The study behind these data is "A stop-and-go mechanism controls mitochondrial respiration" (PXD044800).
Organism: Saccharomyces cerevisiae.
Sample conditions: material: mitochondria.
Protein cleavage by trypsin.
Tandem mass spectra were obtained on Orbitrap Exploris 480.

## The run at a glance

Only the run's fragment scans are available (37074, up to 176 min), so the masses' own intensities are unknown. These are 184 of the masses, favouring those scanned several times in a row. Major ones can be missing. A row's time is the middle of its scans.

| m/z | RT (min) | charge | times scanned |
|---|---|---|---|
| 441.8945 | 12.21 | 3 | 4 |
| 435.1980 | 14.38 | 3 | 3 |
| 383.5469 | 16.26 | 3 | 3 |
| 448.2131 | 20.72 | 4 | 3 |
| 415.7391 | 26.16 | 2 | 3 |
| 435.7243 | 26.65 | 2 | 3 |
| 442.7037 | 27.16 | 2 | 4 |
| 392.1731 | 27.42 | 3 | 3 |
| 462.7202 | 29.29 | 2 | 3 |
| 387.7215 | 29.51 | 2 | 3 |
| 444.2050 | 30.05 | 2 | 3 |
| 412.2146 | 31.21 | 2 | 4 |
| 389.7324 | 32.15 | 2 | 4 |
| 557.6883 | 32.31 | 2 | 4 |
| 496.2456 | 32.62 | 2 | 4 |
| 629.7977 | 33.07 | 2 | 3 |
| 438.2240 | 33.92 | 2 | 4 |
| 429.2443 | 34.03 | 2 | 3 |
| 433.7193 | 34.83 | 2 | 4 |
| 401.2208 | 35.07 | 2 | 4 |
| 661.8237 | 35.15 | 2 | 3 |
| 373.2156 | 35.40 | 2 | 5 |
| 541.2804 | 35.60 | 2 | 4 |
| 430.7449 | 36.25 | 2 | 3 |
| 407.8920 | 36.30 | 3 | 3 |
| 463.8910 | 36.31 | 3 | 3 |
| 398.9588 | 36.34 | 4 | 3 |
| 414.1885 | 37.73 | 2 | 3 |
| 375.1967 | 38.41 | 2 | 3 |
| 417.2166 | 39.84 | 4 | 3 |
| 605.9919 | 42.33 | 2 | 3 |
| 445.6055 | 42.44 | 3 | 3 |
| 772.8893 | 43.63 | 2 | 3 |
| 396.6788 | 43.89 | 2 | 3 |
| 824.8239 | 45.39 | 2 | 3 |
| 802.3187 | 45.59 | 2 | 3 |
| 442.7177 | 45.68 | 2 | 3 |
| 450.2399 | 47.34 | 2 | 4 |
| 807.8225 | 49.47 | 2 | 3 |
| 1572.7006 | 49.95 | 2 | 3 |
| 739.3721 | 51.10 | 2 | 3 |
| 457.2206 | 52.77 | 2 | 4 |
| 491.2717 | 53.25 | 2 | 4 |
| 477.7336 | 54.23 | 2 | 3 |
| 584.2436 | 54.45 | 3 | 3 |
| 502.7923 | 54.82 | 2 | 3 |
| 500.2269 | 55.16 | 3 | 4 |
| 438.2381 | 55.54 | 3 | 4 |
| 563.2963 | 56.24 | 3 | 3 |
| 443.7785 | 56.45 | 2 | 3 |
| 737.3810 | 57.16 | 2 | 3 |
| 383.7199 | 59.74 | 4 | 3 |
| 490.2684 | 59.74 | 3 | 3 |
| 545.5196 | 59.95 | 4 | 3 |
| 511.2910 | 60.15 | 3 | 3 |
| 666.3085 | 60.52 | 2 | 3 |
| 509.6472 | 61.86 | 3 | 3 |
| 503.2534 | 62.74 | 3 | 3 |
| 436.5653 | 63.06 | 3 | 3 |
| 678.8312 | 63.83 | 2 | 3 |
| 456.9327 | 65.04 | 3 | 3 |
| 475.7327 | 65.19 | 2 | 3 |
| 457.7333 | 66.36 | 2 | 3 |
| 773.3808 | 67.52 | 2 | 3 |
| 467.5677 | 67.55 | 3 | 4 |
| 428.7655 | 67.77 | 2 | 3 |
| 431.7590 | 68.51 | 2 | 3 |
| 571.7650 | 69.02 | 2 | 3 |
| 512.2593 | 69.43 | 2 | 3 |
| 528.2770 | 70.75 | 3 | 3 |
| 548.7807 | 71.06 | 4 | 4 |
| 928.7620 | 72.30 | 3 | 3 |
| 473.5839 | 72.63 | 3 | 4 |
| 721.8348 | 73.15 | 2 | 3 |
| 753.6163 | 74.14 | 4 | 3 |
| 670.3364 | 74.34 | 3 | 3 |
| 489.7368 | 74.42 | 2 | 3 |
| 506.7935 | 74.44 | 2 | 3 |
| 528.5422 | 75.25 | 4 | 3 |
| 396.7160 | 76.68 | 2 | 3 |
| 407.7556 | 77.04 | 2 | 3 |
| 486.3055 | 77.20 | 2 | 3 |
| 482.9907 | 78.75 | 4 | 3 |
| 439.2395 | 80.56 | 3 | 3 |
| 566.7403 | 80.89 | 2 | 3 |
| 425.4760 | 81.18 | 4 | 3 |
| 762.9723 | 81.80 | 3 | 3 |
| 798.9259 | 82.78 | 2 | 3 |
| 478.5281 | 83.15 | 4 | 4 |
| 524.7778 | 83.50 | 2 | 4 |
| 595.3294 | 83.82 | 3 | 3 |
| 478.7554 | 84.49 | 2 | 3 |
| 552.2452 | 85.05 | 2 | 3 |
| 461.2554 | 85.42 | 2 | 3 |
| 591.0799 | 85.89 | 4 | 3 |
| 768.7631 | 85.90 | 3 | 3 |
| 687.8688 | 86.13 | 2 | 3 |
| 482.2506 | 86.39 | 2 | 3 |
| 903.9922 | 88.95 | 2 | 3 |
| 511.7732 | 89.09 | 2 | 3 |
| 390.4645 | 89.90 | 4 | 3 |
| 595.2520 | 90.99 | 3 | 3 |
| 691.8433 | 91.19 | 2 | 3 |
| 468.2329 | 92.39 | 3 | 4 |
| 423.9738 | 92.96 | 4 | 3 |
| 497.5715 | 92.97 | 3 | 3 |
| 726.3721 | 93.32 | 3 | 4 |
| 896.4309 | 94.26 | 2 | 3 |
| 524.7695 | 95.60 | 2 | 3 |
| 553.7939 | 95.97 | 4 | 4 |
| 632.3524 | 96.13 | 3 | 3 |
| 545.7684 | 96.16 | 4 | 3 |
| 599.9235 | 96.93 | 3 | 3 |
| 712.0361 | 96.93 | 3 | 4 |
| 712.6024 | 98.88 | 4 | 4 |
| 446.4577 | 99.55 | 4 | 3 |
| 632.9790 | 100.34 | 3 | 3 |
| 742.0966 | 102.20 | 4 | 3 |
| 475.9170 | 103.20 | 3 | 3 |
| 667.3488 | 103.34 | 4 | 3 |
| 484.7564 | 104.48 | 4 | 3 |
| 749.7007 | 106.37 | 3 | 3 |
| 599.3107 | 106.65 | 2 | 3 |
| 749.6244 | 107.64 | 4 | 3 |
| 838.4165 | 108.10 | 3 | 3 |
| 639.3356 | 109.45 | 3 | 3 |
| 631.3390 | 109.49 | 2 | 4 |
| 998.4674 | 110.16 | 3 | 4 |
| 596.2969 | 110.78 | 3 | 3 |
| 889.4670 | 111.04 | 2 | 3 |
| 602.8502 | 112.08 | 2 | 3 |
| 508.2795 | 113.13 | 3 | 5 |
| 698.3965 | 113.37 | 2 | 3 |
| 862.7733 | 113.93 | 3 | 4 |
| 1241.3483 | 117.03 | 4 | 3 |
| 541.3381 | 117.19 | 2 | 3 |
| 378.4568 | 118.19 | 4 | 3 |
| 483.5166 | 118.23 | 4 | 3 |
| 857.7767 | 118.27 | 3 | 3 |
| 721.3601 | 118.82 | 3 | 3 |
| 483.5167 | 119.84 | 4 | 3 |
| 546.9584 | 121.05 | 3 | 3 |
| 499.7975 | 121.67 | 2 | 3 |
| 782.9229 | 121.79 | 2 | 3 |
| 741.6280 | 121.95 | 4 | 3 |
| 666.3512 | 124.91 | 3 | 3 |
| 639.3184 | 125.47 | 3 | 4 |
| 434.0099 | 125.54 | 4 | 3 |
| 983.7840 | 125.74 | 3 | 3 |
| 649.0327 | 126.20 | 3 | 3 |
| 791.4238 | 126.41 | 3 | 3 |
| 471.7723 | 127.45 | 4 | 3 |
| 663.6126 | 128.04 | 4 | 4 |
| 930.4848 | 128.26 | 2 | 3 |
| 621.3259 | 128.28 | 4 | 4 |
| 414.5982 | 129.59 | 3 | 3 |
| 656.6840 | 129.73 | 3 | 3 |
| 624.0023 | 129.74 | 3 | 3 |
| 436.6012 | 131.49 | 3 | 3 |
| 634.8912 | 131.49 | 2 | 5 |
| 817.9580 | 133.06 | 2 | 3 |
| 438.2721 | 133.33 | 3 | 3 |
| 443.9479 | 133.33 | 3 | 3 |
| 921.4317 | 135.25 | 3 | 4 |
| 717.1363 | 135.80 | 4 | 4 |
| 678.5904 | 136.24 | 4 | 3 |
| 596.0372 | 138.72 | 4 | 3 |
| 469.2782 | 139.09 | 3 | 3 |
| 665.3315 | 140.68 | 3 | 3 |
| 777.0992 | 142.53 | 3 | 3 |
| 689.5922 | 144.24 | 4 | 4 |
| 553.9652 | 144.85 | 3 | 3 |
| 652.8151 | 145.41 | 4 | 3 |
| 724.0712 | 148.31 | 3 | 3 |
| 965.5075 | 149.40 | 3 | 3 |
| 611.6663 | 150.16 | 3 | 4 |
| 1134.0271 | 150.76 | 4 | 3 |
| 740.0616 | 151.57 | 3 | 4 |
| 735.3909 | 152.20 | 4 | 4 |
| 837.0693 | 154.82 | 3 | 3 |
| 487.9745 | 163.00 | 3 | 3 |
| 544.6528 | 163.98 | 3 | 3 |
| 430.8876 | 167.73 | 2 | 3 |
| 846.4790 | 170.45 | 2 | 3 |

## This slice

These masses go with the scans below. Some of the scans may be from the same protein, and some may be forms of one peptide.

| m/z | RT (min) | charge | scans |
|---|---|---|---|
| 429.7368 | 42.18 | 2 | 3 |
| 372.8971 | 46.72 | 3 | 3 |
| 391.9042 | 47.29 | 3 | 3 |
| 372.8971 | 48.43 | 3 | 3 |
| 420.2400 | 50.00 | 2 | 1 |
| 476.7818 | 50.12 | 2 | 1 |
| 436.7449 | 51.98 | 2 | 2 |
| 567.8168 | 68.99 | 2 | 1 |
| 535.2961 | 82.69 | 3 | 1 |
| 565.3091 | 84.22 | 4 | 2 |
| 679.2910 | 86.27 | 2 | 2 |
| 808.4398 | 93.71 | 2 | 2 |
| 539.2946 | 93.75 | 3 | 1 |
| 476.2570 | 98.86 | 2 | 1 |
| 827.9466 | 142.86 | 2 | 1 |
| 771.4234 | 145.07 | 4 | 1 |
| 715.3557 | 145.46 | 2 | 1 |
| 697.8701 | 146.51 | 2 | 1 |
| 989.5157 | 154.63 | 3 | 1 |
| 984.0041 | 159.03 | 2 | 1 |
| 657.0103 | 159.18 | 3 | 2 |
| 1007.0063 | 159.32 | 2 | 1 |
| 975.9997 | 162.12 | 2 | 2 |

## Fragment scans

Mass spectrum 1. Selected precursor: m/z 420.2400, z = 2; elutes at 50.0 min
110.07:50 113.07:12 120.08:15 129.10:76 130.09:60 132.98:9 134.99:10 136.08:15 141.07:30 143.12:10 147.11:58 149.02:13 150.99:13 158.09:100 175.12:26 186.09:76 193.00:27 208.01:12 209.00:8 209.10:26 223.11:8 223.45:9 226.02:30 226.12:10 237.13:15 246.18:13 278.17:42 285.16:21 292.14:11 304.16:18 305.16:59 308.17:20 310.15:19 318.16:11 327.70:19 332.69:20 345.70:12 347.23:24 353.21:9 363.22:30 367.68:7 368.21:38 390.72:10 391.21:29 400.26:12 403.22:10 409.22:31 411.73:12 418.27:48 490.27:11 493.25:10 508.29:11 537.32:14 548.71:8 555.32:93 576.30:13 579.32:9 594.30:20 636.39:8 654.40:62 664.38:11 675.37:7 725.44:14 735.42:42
Annotated peaks: 147.11: y(1) +K | 246.18: y(2) +V | 347.23: y(3) +T | 418.27: y(4) +A | 555.32: y(5) +H | 278.17: y(5)^2 | 654.40: y(6) +V | 327.70: y(6)^2 | 725.44: y(7) +A | 363.22: y(7)^2 | 186.09: b(2) +NA | 285.16: b(3) +V | 493.25: b(5) +HA | 594.30: b(6) +T | 129.10: y(1)-H2O | 130.09: y(1)-NH3 | 400.26: y(4)-H2O | 537.32: y(5)-H2O | 636.39: y(6)-H2O | 576.30: b(6)-H2O | 158.09: a(2) | 411.73: precursor-NH3^2 | 209.10: internal-HA | 237.13: internal-VH | 292.14: internal-HAT-H2O | 308.17: internal-AVH | 310.15: internal-HAT | 409.22: internal-VHAT | 110.07: imm H
Suggested sequence: NAVHATVK
Confidence in the match: 0.99
From: Glycerol-3-phosphate dehydrogenase, mitochondrial (GUT2, P32191)

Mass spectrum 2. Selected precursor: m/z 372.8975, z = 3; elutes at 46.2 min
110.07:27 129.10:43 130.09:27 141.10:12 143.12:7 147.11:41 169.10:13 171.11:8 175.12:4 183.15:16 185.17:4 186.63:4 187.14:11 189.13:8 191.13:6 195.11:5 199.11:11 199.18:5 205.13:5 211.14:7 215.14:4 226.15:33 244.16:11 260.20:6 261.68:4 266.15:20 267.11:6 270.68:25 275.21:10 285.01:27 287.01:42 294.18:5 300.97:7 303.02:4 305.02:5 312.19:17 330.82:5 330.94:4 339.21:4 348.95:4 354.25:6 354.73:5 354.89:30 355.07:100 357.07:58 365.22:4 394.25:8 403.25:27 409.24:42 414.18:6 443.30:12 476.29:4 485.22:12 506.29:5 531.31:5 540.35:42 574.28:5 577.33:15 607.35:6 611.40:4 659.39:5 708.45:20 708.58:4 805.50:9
Annotated peaks: 147.11: y(1) +K | 275.21: y(2) +K | 186.63: y(3)^2 +P | 443.30: y(4) +A | 540.35: y(5) +P | 270.68: y(5)^2 | 611.40: y(6) +A | 708.45: y(7) +P | 354.73: y(7)^2 | 805.50: y(8) +P | 403.25: y(8)^2 | 199.11: b(2) +TP | 312.19: b(3) +L | 409.24: b(4) +P | 506.29: b(5) +P | 577.33: b(6) +A | 129.10: y(1)-H2O | 130.09: y(1)-NH3 | 354.25: y(3)-H2O | 294.18: b(3)-H2O | 171.11: a(2) | 266.15: internal-PPA | 394.25: internal-PAPK
Suggested sequence: TPLPPAPAPKK
Confidence in the match: 0.99
From: ADP,ATP carrier protein 2 (PET9, P18239)

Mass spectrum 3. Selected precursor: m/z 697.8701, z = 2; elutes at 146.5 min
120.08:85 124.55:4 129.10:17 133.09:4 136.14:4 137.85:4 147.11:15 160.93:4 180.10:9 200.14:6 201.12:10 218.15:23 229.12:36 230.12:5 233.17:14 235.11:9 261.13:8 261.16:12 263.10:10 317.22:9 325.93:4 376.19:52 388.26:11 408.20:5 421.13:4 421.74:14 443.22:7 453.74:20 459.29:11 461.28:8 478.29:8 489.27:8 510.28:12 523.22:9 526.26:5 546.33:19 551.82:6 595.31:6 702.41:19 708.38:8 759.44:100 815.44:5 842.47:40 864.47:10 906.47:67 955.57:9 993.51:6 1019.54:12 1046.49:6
Annotated peaks: 147.11: y(1) +K | 218.15: y(2) +A | 317.22: y(3) +V | 388.26: y(4) +A | 459.29: y(5) +A | 546.33: y(6) +S | 702.41: y(8) +GV | 759.44: y(9) +G | 906.47: y(10) +M[Oxidation] | 453.74: y(10)^2 | 1019.54: y(11) +L | 510.28: y(11)^2 | 229.12: b(2) +ID | 376.19: b(3) +F | 489.27: b(4) +L | 129.10: y(1)-H2O | 200.14: y(2)-H2O | 842.47: y(10)-CH4SO | 421.74: y(10)-CH4SO^2 | 955.57: y(11)-CH4SO | 478.29: y(11)-CH4SO^2 | 201.12: a(2) | 461.28: a(4) | 233.17: internal-FL-CO | 235.11: internal-DF-CO | 261.13: internal-LM[Oxidation] | 261.16: internal-FL | 263.10: internal-DF | 408.20: internal-FLM[Oxidation] | 523.22: internal-DFLM[Oxidation] | 120.08: imm F
Suggested sequence: IDFLM[Oxidation]GGVSAAVAK
Confidence in the match: 0.99
From: ADP,ATP carrier protein 2 (PET9, P18239)

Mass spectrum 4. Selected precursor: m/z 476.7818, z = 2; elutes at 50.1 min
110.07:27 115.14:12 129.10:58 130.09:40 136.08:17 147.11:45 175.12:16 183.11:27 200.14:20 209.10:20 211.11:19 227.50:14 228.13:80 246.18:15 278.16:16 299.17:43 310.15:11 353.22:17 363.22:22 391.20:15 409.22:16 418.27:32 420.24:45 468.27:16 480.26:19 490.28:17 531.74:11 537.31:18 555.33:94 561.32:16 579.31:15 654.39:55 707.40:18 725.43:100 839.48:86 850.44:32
Compared with scan 1, this peptide measures about 113.08 Da heavier. Recurring here: that scan's y(1), y(2), y(4), y(5), y(5)^2, y(6), y(7) and y(7)^2. Moved by the same mass: scan 1's b(2) to 299.17 (b(3) here).
Annotated peaks: 147.11: y(1) +K | 246.18: y(2) +V | 418.27: y(4) +AT | 555.33: y(5) +H | 278.16: y(5)^2 | 654.39: y(6) +V | 725.43: y(7) +A | 363.22: y(7)^2 | 839.48: y(8) +N | 420.24: y(8)^2 | 228.13: b(2) +LN | 299.17: b(3) +A | 129.10: y(1)-H2O | 130.09: y(1)-NH3 | 537.31: y(5)-H2O | 211.11: b(2)-NH3 | 200.14: a(2) | 468.27: precursor-NH3^2 | 209.10: internal-HA | 310.15: internal-HAT | 409.22: internal-VHAT | 110.07: imm H
Suggested sequence: LNAVHATVK
Confidence in the match: 0.99
From: Glycerol-3-phosphate dehydrogenase, mitochondrial (GUT2, P32191)

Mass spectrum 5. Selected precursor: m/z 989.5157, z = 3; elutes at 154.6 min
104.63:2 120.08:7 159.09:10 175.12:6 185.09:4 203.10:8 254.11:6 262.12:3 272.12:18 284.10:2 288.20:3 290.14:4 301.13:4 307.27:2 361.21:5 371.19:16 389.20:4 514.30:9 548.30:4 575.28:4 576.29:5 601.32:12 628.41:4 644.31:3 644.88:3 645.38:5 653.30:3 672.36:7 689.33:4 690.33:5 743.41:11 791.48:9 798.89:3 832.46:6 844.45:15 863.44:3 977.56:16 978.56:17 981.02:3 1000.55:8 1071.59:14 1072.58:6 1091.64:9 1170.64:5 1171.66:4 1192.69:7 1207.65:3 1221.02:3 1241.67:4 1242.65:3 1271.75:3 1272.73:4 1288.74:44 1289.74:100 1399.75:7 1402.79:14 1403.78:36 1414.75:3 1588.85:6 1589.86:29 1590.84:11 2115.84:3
Annotated peaks: 175.12: y(1) +R | 514.30: y(4) +PIE | 601.32: y(5) +S | 672.36: y(6) +A | 743.41: y(7) +A | 844.45: y(8) +T | 1000.55: y(9) +K[Formyl] | 1071.59: y(10) +A | 1170.64: y(11) +V | 1241.67: y(12) +A | 1399.75: y(14) +SA | 832.46: b(7) | 1207.65: b(10) +DFL | 863.44: b(16)^2 | 120.08: imm F
Suggested sequence: KESNFLIDFLM[Oxidation]GGVSAAVAK[Formyl]TAASPIER
Confidence in the match: 0.40
From: ADP,ATP carrier protein 2 (PET9, P18239), if the peptide is right

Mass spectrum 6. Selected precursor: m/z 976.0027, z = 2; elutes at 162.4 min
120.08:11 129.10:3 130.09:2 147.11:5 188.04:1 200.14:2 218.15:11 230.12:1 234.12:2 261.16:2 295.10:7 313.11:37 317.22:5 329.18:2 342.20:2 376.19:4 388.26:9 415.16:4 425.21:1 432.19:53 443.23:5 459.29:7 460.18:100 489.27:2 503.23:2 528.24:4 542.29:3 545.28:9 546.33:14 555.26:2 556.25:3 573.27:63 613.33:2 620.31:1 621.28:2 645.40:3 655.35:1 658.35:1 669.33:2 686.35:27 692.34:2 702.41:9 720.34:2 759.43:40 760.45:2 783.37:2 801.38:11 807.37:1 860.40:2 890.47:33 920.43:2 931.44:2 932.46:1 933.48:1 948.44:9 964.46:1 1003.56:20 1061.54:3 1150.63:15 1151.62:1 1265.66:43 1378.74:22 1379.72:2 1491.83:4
Compared with scan 3, this peptide measures about 556.27 Da heavier. Recurring here: that scan's y(1), y(2), y(3), y(4), y(5), y(6), y(8) and y(9).
Annotated peaks: 147.11: y(1) +K | 218.15: y(2) +A | 317.22: y(3) +V | 388.26: y(4) +A | 459.29: y(5) +A | 546.33: y(6) +S | 645.40: y(7) +V | 702.41: y(8) +G | 759.43: y(9) +G | 890.47: y(10) +M | 1003.56: y(11) +L | 1150.63: y(12) +F | 1265.66: y(13) +D | 1378.74: y(14) +I | 1491.83: y(15) +L | 313.11: b(3) +[Glu->pyro-Glu]-ESN | 460.18: b(4) +F | 573.27: b(5) +L | 686.35: b(6) +I | 801.38: b(7) +D | 948.44: b(8) +F | 1061.54: b(9) +L | 129.10: y(1)-H2O | 130.09: y(1)-NH3 | 200.14: y(2)-H2O | 295.10: b(3)-H2O | 555.26: b(5)-H2O | 556.25: b(5)-NH3 | 669.33: b(6)-NH3 | 783.37: b(7)-H2O | 432.19: a(4) | 545.28: a(5) | 230.12: internal-SAA | 261.16: internal-FL | 329.18: internal-VSAA | 342.20: internal-LID | 376.19: internal-IDF | 489.27: internal-FLID | 120.08: imm F
Suggested sequence: [Glu->pyro-Glu]-ESNFLIDFLMGGVSAAVAK
Confidence in the match: 0.75
From: ADP,ATP carrier protein 2 (PET9, P18239), if the peptide is right

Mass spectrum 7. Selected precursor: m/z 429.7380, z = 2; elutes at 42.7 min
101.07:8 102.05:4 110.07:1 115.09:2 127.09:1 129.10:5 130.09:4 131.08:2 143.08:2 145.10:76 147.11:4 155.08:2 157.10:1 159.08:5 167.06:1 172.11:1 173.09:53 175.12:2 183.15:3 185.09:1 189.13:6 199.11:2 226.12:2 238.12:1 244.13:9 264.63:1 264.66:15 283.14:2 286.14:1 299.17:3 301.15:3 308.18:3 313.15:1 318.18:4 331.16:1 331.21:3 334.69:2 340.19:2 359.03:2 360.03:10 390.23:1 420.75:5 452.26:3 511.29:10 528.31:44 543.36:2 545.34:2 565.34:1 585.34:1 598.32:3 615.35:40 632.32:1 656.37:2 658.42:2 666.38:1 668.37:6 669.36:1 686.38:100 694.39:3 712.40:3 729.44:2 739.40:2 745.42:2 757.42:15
Annotated peaks: 189.13: y(1) +R[Methyl] | 318.18: y(2) +E | 528.31: y(4) +PI | 264.66: y(4)^2 | 615.35: y(5) +S | 308.18: y(5)^2 | 686.38: y(6) +A | 757.42: y(7) +A | 173.09: b(2) +TA | 244.13: b(3) +A | 331.16: b(4) +S | 172.11: y(1)-NH3 | 301.15: y(2)-NH3 | 511.29: y(4)-NH3 | 598.32: y(5)-NH3 | 299.17: y(5)-H2O^2 | 668.37: y(6)-H2O | 669.36: y(6)-NH3 | 334.69: y(6)-H2O^2 | 155.08: b(2)-H2O | 226.12: b(3)-H2O | 313.15: b(4)-H2O | 145.10: a(2) | 115.09: internal-AA-CO | 131.08: internal-AS-CO | 143.08: internal-AA | 157.10: internal-SP-CO | 159.08: internal-AS | 185.09: internal-SP | 340.19: internal-PIE | 102.05: imm E
Suggested sequence: TAASPIER[Methyl]
Confidence in the match: 0.60
Close rivals: TAASPIE[Methyl]R (prob. 0.25)
Same sequence; the site is what is uncertain.
From: ADP,ATP carrier protein 2 (PET9, P18239) (or a close relative)

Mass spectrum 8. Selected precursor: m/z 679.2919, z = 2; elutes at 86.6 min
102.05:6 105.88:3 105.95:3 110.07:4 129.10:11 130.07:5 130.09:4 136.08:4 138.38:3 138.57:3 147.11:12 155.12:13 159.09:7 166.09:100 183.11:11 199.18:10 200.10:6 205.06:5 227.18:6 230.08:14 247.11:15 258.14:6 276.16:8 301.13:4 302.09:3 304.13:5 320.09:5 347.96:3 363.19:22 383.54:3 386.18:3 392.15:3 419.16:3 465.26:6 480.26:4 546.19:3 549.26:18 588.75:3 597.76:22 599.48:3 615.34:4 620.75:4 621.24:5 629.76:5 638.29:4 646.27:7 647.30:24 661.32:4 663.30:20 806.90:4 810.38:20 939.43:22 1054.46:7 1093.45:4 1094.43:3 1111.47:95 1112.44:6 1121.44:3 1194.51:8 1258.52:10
Annotated peaks: 147.11: y(1) +K | 276.16: y(2) +E | 363.19: y(3) +S | 549.26: y(4) +W | 663.30: y(5) +N | 810.38: y(6) +F | 939.43: y(7) +E | 1054.46: y(8) +D | 1111.47: y(9) +G | 1258.52: y(10) +M[Oxidation] | 629.76: y(10)^2 | 247.11: b(2) +VM[Oxidation] | 304.13: b(3) +G | 419.16: b(4) +D | 129.10: y(1)-H2O | 130.09: y(1)-NH3 | 258.14: y(2)-H2O | 646.27: y(5)-NH3 | 1093.45: y(9)-H2O | 1094.43: y(9)-NH3 | 1194.51: y(10)-CH4SO | 597.76: y(10)-CH4SO^2 | 620.75: y(10)-H2O^2 | 621.24: y(10)-NH3^2 | 183.11: b(2)-CH4SO | 205.06: internal-M[Oxidation]G | 301.13: internal-NW | 320.09: internal-M[Oxidation]GD | 102.05: imm E | 159.09: imm W
Suggested sequence: VM[Oxidation]GDEFNWSEK
Confidence in the match: 0.99
From: Glycerol-3-phosphate dehydrogenase, mitochondrial (GUT2, P32191)

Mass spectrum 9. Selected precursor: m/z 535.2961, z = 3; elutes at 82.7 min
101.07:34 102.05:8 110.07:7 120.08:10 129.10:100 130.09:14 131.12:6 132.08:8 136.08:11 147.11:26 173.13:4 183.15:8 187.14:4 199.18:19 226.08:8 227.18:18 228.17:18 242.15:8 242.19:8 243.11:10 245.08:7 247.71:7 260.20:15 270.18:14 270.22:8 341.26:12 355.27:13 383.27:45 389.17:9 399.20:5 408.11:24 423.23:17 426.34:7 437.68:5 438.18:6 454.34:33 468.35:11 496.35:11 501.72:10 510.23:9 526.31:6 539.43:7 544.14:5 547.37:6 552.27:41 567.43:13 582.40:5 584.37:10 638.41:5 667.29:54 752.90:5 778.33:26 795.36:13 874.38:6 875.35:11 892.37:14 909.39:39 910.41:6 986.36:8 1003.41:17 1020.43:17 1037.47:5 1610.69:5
Annotated peaks: 147.11: y(1) +K | 260.20: y(2) +L | 423.23: y(3) +M[Dioxidation] | 552.27: y(4) +E | 667.29: y(5) +D | 795.36: y(6) +Q | 909.39: y(7) +N | 1037.47: y(8) +Q | 752.90: y(12)^2 | 228.17: b(2) +VK | 341.26: b(3) +L | 454.34: b(4) +L | 567.43: b(5) +I | 129.10: y(1)-H2O | 130.09: y(1)-NH3 | 242.19: y(2)-H2O | 778.33: y(6)-NH3 | 389.17: y(6)-H2O^2 | 892.37: y(7)-NH3 | 1020.43: y(8)-NH3 | 510.23: y(8)-H2O^2 | 426.34: a(4) | 539.43: a(5) | 199.18: internal-LL-CO | 227.18: internal-LL | 242.15: internal-IQ | 243.11: internal-QN | 245.08: internal-DE | 355.27: internal-KLL | 408.11: internal-DEM[Dioxidation] | 468.35: internal-KLLI | 101.07: imm Q | 102.05: imm E
Suggested sequence: VKLLIQNQDEM[Dioxidation]LK
Confidence in the match: 0.45
Close rivals: VKILIQNQDEM[Dioxidation]IK (prob. 0.45)
The I/L forms fit the peaks equally well.
From: ADP,ATP carrier protein 2 (PET9, P18239) (or a close relative)

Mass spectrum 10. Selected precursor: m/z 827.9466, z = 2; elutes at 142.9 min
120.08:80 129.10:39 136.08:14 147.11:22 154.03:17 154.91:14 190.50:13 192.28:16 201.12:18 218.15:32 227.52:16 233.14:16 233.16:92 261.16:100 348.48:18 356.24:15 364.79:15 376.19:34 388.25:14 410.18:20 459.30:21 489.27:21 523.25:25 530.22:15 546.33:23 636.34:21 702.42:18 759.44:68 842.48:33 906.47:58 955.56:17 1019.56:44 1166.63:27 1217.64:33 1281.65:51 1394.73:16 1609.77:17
Relative to scan 3, this peptide measures about 260.15 Da heavier. Shared peaks include that scan's y(2), y(4), y(5), y(6), y(8), y(9), y(10) and y(11). Shifted by that mass: scan 3's b(2) to 489.27 (b(4) here), b(3) to 636.34 (b(5) here).
Annotated peaks: 147.11: y(1) +K | 218.15: y(2) +A | 388.25: y(4) +AV | 459.30: y(5) +A | 546.33: y(6) +S | 702.42: y(8) +GV | 759.44: y(9) +G | 906.47: y(10) +M[Oxidation] | 1019.56: y(11) +L | 1166.63: y(12) +F | 1281.65: y(13) +D | 1394.73: y(14) +I | 261.16: b(2) +FL | 489.27: b(4) +ID | 636.34: b(5) +F | 129.10: y(1)-H2O | 201.12: y(2)-NH3 | 842.48: y(10)-CH4SO | 955.56: y(11)-CH4SO | 233.16: a(2) | 376.19: internal-IDF | 120.08: imm F
Suggested sequence: FLIDFLM[Oxidation]GGVSAAVAK
Confidence in the match: 0.99
From: ADP,ATP carrier protein 2 (PET9, P18239)

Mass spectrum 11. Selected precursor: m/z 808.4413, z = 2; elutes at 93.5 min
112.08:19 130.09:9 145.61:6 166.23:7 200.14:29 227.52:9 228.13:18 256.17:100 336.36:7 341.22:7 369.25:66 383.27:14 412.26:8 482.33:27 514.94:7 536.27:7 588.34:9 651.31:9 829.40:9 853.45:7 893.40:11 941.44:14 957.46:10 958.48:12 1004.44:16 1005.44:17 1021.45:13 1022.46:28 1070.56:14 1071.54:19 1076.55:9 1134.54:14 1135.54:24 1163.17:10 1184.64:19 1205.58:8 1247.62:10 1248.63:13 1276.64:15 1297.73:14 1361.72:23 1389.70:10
Annotated peaks: 536.27: y(4) | 893.40: y(7) +NQD | 1021.45: y(8) +Q | 1134.54: y(9) +I | 1247.62: y(10) +L | 256.17: b(2) +VK[Formyl] | 369.25: b(3) +L | 482.33: b(4) +L | 130.09: y(1)-NH3 | 829.40: y(7)-CH4SO | 957.46: y(8)-CH4SO | 1004.44: y(8)-NH3 | 383.27: internal-K[Formyl]LL | 1005.44: y(8)-NH3 M+1 | 1248.63: y(10) M+1
Suggested sequence: VK[Formyl]LLIQNQDEM[Oxidation]LK
Confidence in the match: 0.40
Close rivals: [Formyl]-VKLLIQNQDEM[Oxidation]LK (prob. 0.25); [Formyl]-VKILIQNQDEM[Oxidation]IK (prob. 0.25)
From: ADP,ATP carrier protein 2 (PET9, P18239) (or a close relative)

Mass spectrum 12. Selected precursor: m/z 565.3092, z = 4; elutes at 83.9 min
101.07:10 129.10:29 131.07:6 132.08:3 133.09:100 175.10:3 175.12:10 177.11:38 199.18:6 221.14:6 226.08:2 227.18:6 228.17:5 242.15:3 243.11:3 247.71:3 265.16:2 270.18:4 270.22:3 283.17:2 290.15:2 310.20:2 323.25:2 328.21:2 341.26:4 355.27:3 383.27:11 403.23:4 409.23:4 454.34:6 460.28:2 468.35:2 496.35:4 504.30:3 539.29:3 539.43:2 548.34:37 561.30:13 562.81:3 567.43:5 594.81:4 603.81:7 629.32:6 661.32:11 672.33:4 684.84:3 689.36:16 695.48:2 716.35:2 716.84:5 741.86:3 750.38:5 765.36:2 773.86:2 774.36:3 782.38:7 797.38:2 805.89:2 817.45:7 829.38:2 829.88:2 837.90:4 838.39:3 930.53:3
Annotated peaks: 175.12: y(1) +R | 290.15: y(2) +D | 403.23: y(3) +L | 561.30: y(5) +GT | 689.36: y(6) +Q | 817.45: y(7) +K | 409.23: y(7)^2 | 930.53: y(8) +L | 539.29: y(9)^2 +M[Oxidation] | 603.81: y(10)^2 +E | 661.32: y(11)^2 +D | 782.38: y(13)^2 +NQ | 228.17: b(2) +VK | 341.26: b(3) +L | 454.34: b(4) +L | 567.43: b(5) +I | 695.48: b(6) +Q | 672.33: y(6)-NH3 | 594.81: y(10)-H2O^2 | 629.32: y(11)-CH4SO^2 | 716.35: y(12)-H2O^2 | 716.84: y(12)-NH3^2 | 750.38: y(13)-CH4SO^2 | 773.86: y(13)-NH3^2 | 837.90: y(14)-NH3^2 | 323.25: b(3)-H2O | 539.43: a(5) | 355.27: internal-KLL | 468.35: internal-KLLI | 101.07: imm Q | 774.36: y(13)-NH3^2 M+1
Suggested sequence: VKLLIQNQDEM[Oxidation]LKQGTLDR
Confidence in the match: 0.99
From: ADP,ATP carrier protein 2 (PET9, P18239)

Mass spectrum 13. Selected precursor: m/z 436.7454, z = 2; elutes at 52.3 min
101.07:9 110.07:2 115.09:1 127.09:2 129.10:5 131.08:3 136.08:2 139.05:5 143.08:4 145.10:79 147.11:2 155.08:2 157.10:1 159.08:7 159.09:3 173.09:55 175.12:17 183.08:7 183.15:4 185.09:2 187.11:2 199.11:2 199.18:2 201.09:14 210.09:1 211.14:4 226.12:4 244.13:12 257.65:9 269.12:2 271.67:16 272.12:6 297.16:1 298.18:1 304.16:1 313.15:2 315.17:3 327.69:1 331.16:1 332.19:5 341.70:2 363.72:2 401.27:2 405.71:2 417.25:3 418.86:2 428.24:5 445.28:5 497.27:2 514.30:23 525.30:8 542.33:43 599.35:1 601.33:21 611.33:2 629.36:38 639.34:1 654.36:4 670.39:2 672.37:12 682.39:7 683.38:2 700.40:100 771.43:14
Annotated peaks: 332.19: y(2) +E[Methyl]R[Methyl] | 445.28: y(3) +I | 542.33: y(4) +P | 271.67: y(4)^2 | 629.36: y(5) +S | 700.40: y(6) +A | 771.43: y(7) +A | 173.09: b(2) +TA | 244.13: b(3) +A | 331.16: b(4) +S | 525.30: y(4)-NH3 | 682.39: y(6)-H2O | 683.38: y(6)-NH3 | 341.70: y(6)-H2O^2 | 155.08: b(2)-H2O | 226.12: b(3)-H2O | 313.15: b(4)-H2O | 145.10: a(2) | 115.09: internal-AA-CO | 131.08: internal-AS-CO | 143.08: internal-AA | 157.10: internal-SP-CO | 159.08: internal-AS | 183.15: internal-PI-CO | 185.09: internal-SP | 211.14: internal-PI | 298.18: internal-SPI
Suggested sequence: TAASPIE[Methyl]R[Methyl]
Confidence in the match: 0.90
From: ADP,ATP carrier protein 2 (PET9, P18239) (or a close relative)

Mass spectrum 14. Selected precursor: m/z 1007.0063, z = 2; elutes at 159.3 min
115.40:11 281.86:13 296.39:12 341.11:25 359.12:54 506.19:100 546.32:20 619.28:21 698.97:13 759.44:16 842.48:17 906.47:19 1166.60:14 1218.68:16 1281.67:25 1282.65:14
Annotated peaks: 546.32: y(6) | 759.44: y(9) +GGV | 906.47: y(10) +M[Oxidation] | 1166.60: y(12) +FL | 1281.67: y(13) +D | 359.12: b(3) +[Formyl]-ESN | 506.19: b(4) +F | 619.28: b(5) +L | 341.11: b(3)-H2O
Suggested sequence: [Formyl]-ESNFLIDFLM[Oxidation]GGVSAAVAK
Confidence in the match: 0.40
From: ADP,ATP carrier protein 2 (PET9, P18239), if the peptide is right

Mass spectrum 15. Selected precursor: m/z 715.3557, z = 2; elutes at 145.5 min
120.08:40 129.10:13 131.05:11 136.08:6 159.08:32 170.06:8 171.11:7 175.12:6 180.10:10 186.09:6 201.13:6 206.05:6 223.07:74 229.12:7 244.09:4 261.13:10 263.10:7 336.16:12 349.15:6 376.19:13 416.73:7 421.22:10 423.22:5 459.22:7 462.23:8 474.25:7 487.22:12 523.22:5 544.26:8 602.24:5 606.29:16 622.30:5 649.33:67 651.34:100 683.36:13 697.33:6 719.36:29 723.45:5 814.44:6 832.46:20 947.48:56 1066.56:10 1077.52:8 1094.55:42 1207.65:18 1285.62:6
Annotated peaks: 223.07: y(2) +M[Oxidation]G | 336.16: y(3) +L | 459.22: b(4) | 606.29: b(5) +F | 719.36: b(6) +L | 832.46: b(7) +I | 416.73: b(7)^2 | 947.48: b(8) +D | 474.25: b(8)^2 | 1094.55: b(9) +F | 1207.65: b(10) +L | 159.08: y(2)-CH4SO | 814.44: b(7)-H2O | 1077.52: b(9)-NH3 | 1066.56: a(9) | 201.13: internal-ID-CO | 229.12: internal-ID | 261.13: internal-LM[Oxidation] | 263.10: internal-DF | 349.15: internal-SNF | 376.19: internal-IDF | 462.23: internal-SNFL | 120.08: imm F
Suggested sequence: KESNFLIDFLM[Oxidation]G
Confidence in the match: 0.99
From: ADP,ATP carrier protein 2 (PET9, P18239)

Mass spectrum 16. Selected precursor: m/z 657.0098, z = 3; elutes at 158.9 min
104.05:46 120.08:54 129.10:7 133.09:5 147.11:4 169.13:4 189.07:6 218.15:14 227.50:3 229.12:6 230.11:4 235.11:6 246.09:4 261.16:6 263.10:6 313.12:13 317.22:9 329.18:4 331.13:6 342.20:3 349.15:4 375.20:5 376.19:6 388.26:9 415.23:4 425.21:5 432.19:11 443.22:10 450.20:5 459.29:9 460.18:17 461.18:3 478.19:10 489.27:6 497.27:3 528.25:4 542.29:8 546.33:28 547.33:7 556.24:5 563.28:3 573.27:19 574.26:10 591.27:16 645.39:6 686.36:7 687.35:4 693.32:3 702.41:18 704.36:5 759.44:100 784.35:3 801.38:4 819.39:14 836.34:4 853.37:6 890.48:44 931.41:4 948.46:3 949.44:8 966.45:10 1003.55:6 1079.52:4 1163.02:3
Compared with scan 10, this peptide measures about 314.13 Da heavier. The peaks in common include that scan's y(1), y(2), y(4), y(5), y(8) and y(9).
Annotated peaks: 147.11: y(1) +K | 218.15: y(2) +A | 317.22: y(3) +V | 388.26: y(4) +A | 459.29: y(5) +A | 645.39: y(7) +VS | 702.41: y(8) +G | 759.44: y(9) +G | 890.48: y(10) +M | 1003.55: y(11) +L | 331.13: b(3) +ESN | 478.19: b(4) +F | 591.27: b(5) +L | 704.36: b(6) +I | 819.39: b(7) +D | 966.45: b(8) +F | 129.10: y(1)-H2O | 313.12: b(3)-H2O | 460.18: b(4)-H2O | 573.27: b(5)-H2O | 686.36: b(6)-H2O | 801.38: b(7)-H2O | 948.46: b(8)-H2O | 450.20: a(4) | 563.28: a(5) | 189.07: internal-MG | 229.12: internal-ID | 230.11: internal-SAA | 235.11: internal-DF-CO | 246.09: internal-MGG | 261.16: internal-FL | 263.10: internal-DF | 329.18: internal-VSAA | 342.20: internal-LID | 349.15: internal-SNF | 375.20: internal-NFL | 376.19: internal-IDF | 489.27: internal-FLID | 104.05: imm M | 120.08: imm F
Suggested sequence: ESNFLIDFLMGGVSAAVAK
Confidence in the match: 0.99
From: ADP,ATP carrier protein 2 (PET9, P18239)

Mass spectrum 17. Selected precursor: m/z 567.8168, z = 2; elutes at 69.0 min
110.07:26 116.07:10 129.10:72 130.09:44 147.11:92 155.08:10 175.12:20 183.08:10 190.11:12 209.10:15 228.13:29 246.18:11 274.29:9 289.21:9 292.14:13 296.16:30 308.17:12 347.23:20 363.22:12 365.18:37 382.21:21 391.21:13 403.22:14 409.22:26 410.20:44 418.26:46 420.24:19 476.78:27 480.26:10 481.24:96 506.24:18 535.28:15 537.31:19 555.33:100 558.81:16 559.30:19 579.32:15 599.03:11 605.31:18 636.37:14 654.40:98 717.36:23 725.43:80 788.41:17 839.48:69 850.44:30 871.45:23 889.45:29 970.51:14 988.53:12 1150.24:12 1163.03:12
Against scan 4, the neutral mass is about 182.07 Da heavier. Shared peaks include scan 4's y(2), y(4), y(5), y(6), y(7), y(7)^2, y(8) and y(8)^2. Shifted by that mass: scan 4's b(2) to 410.20 (b(4) here), b(3) to 481.24 (b(5) here).
Annotated peaks: 147.11: y(1) +K | 246.18: y(2) +V | 347.23: y(3) +T | 418.26: y(4) +A | 555.33: y(5) +H | 654.40: y(6) +V | 725.43: y(7) +A | 363.22: y(7)^2 | 839.48: y(8) +N | 420.24: y(8)^2 | 476.78: y(9)^2 +L | 183.08: b(2) +[Glu->pyro-Glu]-EA | 296.16: b(3) +L | 410.20: b(4) +N | 481.24: b(5) +A | 717.36: b(7) +VH | 788.41: b(8) +A | 889.45: b(9) +T | 988.53: b(10) +V | 129.10: y(1)-H2O | 130.09: y(1)-NH3 | 537.31: y(5)-H2O | 636.37: y(6)-H2O | 871.45: b(9)-H2O | 970.51: b(10)-H2O | 155.08: a(2) | 382.21: a(4) | 558.81: precursor-H2O^2 | 559.30: precursor-NH3^2 | 209.10: internal-HA | 228.13: internal-LN | 308.17: internal-AVH | 409.22: internal-VHAT | 110.07: imm H
Suggested sequence: [Glu->pyro-Glu]-EALNAVHATVK
Confidence in the match: 0.75
From: Glycerol-3-phosphate dehydrogenase, mitochondrial (GUT2, P32191), if the peptide is right

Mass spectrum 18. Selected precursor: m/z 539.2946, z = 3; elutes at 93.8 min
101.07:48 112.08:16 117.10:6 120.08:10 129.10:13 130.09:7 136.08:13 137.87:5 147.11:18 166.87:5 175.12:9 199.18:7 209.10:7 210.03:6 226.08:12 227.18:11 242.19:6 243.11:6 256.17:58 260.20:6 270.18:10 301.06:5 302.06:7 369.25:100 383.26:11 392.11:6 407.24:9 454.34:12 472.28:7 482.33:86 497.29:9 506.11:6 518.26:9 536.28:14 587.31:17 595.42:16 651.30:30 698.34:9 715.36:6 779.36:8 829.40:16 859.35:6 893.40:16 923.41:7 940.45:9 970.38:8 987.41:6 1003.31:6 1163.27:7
Annotated peaks: 147.11: y(1) +K | 260.20: y(2) +L | 407.24: y(3) +M[Oxidation] | 536.28: y(4) +E | 651.30: y(5) +D | 779.36: y(6) +Q | 893.40: y(7) +N | 256.17: b(2) +[Formyl]-VK | 369.25: b(3) +L | 482.33: b(4) +L | 595.42: b(5) +I | 129.10: y(1)-H2O | 130.09: y(1)-NH3 | 242.19: y(2)-H2O | 472.28: y(4)-CH4SO | 518.26: y(4)-H2O | 587.31: y(5)-CH4SO | 715.36: y(6)-CH4SO | 829.40: y(7)-CH4SO | 454.34: a(4) | 199.18: internal-LL-CO | 227.18: internal-LL | 243.11: internal-QN | 392.11: internal-DEM[Oxidation] | 101.07: imm Q
Suggested sequence: [Formyl]-VKLLIQNQDEM[Oxidation]LK
Confidence in the match: 0.45
Close rivals: [Formyl]-VKILIQNQDEM[Oxidation]IK (prob. 0.45)
The I/L forms fit the peaks equally well.
From: ADP,ATP carrier protein 2 (PET9, P18239) (or a close relative)

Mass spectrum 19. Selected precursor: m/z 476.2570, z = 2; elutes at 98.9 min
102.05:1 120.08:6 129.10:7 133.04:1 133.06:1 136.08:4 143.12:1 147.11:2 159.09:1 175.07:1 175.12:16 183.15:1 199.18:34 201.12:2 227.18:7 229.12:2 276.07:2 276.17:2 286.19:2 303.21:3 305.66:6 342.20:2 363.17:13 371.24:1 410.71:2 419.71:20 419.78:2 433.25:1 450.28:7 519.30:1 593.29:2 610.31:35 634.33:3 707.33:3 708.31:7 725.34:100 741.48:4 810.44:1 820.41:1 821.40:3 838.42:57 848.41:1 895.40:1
Annotated peaks: 175.12: y(1) +R | 303.21: y(2) +K | 450.28: y(3) +F | 610.31: y(4) +C[Carbamidomethyl] | 305.66: y(4)^2 | 725.34: y(5) +D | 363.17: y(5)^2 | 838.42: y(6) +L | 419.71: y(6)^2 | 227.18: b(2) +IL | 342.20: b(3) +D | 286.19: y(2)-NH3 | 433.25: y(3)-NH3 | 593.29: y(4)-NH3 | 707.33: y(5)-H2O | 708.31: y(5)-NH3 | 820.41: y(6)-H2O | 821.40: y(6)-NH3 | 410.71: y(6)-H2O^2 | 199.18: a(2) | 201.12: internal-LD-CO | 229.12: internal-LD | 276.07: internal-DC[Carbamidomethyl] | 276.17: internal-FK | 120.08: imm F | 133.04: imm C(cam)
Suggested sequence: ILDC[Carbamidomethyl]FKR
Confidence in the match: 0.99
From: ADP,ATP carrier protein 2 (PET9, P18239) (or a close relative)

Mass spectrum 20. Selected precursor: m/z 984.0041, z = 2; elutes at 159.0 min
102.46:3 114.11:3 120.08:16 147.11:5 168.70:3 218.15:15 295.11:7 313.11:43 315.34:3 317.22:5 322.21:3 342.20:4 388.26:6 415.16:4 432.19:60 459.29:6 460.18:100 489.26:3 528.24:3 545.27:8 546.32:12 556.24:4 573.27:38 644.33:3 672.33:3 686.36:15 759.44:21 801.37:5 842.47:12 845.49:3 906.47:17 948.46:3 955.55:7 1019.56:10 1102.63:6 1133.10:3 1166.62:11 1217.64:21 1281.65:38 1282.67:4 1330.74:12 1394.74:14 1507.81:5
Against scan 16, this peptide measures about 2.01 Da lighter. Recurring here: scan 16's y(1), y(2), y(3), y(4), y(5) and y(9).
Annotated peaks: 147.11: y(1) +K | 218.15: y(2) +A | 317.22: y(3) +V | 388.26: y(4) +A | 459.29: y(5) +A | 546.32: y(6) +S | 759.44: y(9) +GGV | 906.47: y(10) +M[Oxidation] | 1019.56: y(11) +L | 1166.62: y(12) +F | 1281.65: y(13) +D | 1394.74: y(14) +I | 1507.81: y(15) +L | 313.11: b(3) +[Glu->pyro-Glu]-ESN | 460.18: b(4) +F | 573.27: b(5) +L | 686.36: b(6) +I | 801.37: b(7) +D | 842.47: y(10)-CH4SO | 1102.63: y(12)-CH4SO | 1330.74: y(14)-CH4SO | 295.11: b(3)-H2O | 556.24: b(5)-NH3 | 432.19: a(4) | 545.27: a(5) | 342.20: internal-LID | 120.08: imm F
Suggested sequence: [Glu->pyro-Glu]-ESNFLIDFLM[Oxidation]GGVSAAVAK
Confidence in the match: 0.75
From: ADP,ATP carrier protein 2 (PET9, P18239), if the peptide is right

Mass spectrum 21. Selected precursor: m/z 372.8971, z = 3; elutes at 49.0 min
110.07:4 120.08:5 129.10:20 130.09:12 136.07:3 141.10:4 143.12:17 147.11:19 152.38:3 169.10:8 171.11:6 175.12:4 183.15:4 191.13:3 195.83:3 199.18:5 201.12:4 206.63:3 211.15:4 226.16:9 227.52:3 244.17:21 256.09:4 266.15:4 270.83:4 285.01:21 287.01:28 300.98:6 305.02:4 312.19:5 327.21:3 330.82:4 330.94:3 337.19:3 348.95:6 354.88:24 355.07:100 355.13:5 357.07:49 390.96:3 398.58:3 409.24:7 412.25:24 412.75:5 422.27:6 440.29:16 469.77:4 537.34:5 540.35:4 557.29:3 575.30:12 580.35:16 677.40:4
Annotated peaks: 147.11: y(1) +K | 244.17: y(2) +P | 412.25: y(4) +PA | 206.63: y(4)^2 | 580.35: y(6) +PA | 677.40: y(7) +P | 327.21: b(3) +KTP | 440.29: b(4) +L | 537.34: b(5) +P | 129.10: y(1)-H2O | 130.09: y(1)-NH3 | 226.16: y(2)-H2O | 422.27: b(4)-H2O | 266.15: internal-PPA | 312.19: internal-TPL | 337.19: internal-PAPA | 409.24: internal-TPLP
Suggested sequence: KTPLPPAPAPK
Confidence in the match: 0.99
From: ADP,ATP carrier protein 2 (PET9, P18239)

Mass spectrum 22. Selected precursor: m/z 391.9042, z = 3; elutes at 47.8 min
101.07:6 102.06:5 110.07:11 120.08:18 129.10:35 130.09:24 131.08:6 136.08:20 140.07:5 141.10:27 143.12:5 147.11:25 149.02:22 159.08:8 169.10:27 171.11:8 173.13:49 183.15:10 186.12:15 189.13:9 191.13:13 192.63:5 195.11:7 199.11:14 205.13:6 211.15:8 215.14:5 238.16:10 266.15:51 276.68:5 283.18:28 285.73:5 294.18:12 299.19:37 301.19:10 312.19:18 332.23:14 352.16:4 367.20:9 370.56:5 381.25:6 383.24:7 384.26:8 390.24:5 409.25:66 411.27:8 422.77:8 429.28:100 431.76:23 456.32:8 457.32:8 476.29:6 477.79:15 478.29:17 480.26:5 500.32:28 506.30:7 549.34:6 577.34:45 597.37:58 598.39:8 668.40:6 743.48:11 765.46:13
Relative to scan 2, this peptide measures about 57.02 Da heavier. Shared peaks include scan 2's b(2), b(3), b(4), b(5), b(6) and y(1). Shifted by that mass, divided by the ion's charge: scan 2's y(2) to 332.23, y(3)^2 to 215.14, y(4) to 500.32, y(5) to 597.37, y(5)^2 to 299.19.
Annotated peaks: 147.11: y(1) +K | 332.23: y(2) +K[Carbamidomethyl] | 429.28: y(3) +P | 215.14: y(3)^2 | 500.32: y(4) +A | 597.37: y(5) +P | 299.19: y(5)^2 | 668.40: y(6) +A | 765.46: y(7) +P | 383.24: y(7)^2 | 431.76: y(8)^2 +P | 199.11: b(2) +TP | 312.19: b(3) +L | 409.25: b(4) +P | 506.30: b(5) +P | 577.34: b(6) +A | 129.10: y(1)-H2O | 130.09: y(1)-NH3 | 411.27: y(3)-H2O | 294.18: b(3)-H2O | 171.11: a(2) | 381.25: a(4) | 141.10: internal-PA-CO | 169.10: internal-PA | 183.15: internal-PL-CO | 195.11: internal-PP | 211.15: internal-PL | 266.15: internal-PPA | 283.18: internal-PK[Carbamidomethyl] | 476.29: internal-PLPPA
Suggested sequence: TPLPPAPAPK[Carbamidomethyl]K
Confidence in the match: 0.90
From: ADP,ATP carrier protein 2 (PET9, P18239)

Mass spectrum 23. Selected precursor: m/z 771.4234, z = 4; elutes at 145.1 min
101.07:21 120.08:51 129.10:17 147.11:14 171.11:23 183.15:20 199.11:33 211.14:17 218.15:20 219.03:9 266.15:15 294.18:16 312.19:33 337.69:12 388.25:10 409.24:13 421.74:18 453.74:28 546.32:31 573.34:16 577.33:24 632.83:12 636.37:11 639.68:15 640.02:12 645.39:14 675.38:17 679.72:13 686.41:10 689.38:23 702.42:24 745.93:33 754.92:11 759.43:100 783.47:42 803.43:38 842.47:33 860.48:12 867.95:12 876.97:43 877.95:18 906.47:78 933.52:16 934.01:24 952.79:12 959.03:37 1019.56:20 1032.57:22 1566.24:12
Against scan 10, the neutral mass is about 1427.79 Da heavier. Recurring here: that scan's y(1), y(2), y(4), y(6), y(8), y(9), y(10) and y(11).
Annotated peaks: 147.11: y(1) +K | 218.15: y(2) +A | 388.25: y(4) +AV | 546.32: y(6) +SA | 645.39: y(7) +V | 702.42: y(8) +G | 759.43: y(9) +G | 906.47: y(10) +M[Oxidation] | 453.74: y(10)^2 | 1019.56: y(11) +L | 199.11: b(2) +TP | 312.19: b(3) +L | 409.24: b(4) +P | 577.33: b(6) +PA | 842.47: b(9) +PAP | 959.03: b(18)^2 | 639.68: b(18)^3 | 1032.57: b(19)^2 +F | 129.10: y(1)-H2O | 421.74: y(10)-CH4SO^2 | 294.18: b(3)-H2O | 171.11: a(2) | 183.15: internal-PL-CO | 211.14: internal-PL | 266.15: internal-PPA | 573.34: internal-PLPPAP | 120.08: imm F
Suggested sequence: TPLPPAPAPKKESNFLIDFLM[Oxidation]GGVSAAVAK
Confidence in the match: 0.99
From: ADP,ATP carrier protein 2 (PET9, P18239)

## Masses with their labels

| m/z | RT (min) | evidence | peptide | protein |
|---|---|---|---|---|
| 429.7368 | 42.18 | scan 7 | TAASPIER[Methyl] (site uncertain) | PET9 (or a close relative) |
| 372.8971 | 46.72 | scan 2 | TPLPPAPAPKK | PET9 |
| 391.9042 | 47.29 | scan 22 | TPLPPAPAPK[Carbamidomethyl]K | PET9 |
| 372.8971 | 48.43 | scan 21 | KTPLPPAPAPK | PET9 |
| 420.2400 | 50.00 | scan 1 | NAVHATVK | GUT2 |
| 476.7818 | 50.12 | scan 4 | LNAVHATVK | GUT2 |
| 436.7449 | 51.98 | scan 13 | TAASPIE[Methyl]R[Methyl] | PET9 (or a close relative) |
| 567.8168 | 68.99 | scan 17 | [Glu->pyro-Glu]-EALNAVHATVK (uncertain) | GUT2, if the peptide is right |
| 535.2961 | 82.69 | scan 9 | VKLLIQNQDEM[Dioxidation]LK (I or L uncertain) | PET9 (or a close relative) |
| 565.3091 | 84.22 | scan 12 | VKLLIQNQDEM[Oxidation]LKQGTLDR | PET9 |
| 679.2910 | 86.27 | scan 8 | VM[Oxidation]GDEFNWSEK | GUT2 |
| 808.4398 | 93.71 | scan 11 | VK[Formyl]LLIQNQDEM[Oxidation]LK (site uncertain) | PET9 (or a close relative) |
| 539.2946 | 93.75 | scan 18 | [Formyl]-VKLLIQNQDEM[Oxidation]LK (I or L uncertain) | PET9 (or a close relative) |
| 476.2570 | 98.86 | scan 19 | ILDC[Carbamidomethyl]FKR | PET9 (or a close relative) |
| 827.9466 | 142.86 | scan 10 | FLIDFLM[Oxidation]GGVSAAVAK | PET9 |
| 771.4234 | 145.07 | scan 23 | TPLPPAPAPKKESNFLIDFLM[Oxidation]GGVSAAVAK | PET9 |
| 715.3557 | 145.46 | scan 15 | KESNFLIDFLM[Oxidation]G | PET9 |
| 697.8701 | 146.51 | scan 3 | IDFLM[Oxidation]GGVSAAVAK | PET9 |
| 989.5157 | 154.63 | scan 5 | KESNFLIDFLM[Oxidation]GGVSAAVAK[Formyl]TAASPIER (only a guess) | PET9, if the peptide is right |
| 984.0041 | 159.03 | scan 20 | [Glu->pyro-Glu]-ESNFLIDFLM[Oxidation]GGVSAAVAK (uncertain) | PET9, if the peptide is right |
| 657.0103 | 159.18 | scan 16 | ESNFLIDFLMGGVSAAVAK | PET9 |
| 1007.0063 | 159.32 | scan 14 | [Formyl]-ESNFLIDFLM[Oxidation]GGVSAAVAK (only a guess) | PET9, if the peptide is right |
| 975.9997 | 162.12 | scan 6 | [Glu->pyro-Glu]-ESNFLIDFLMGGVSAAVAK (uncertain) | PET9, if the peptide is right |

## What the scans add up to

- Scans 1, 4 and 8: 3 peptides of Glycerol-3-phosphate dehydrogenase, mitochondrial (GUT2, P32191). These scans cover residues 612-631 of its 649 residues. Scan 17 may belong here too.
- Scans 2, 3, 7, 9, 10, 11, 12, 13, 15, 16, 18, 19, 21, 22 and 23: 11 peptides of ADP,ATP carrier protein 2 (PET9, P18239). These scans cover residues 8-65 and 70-76 of its 318 residues. 3 of the peptides could also come from a close relative. Scans 5, 6, 14 and 20 may belong here too.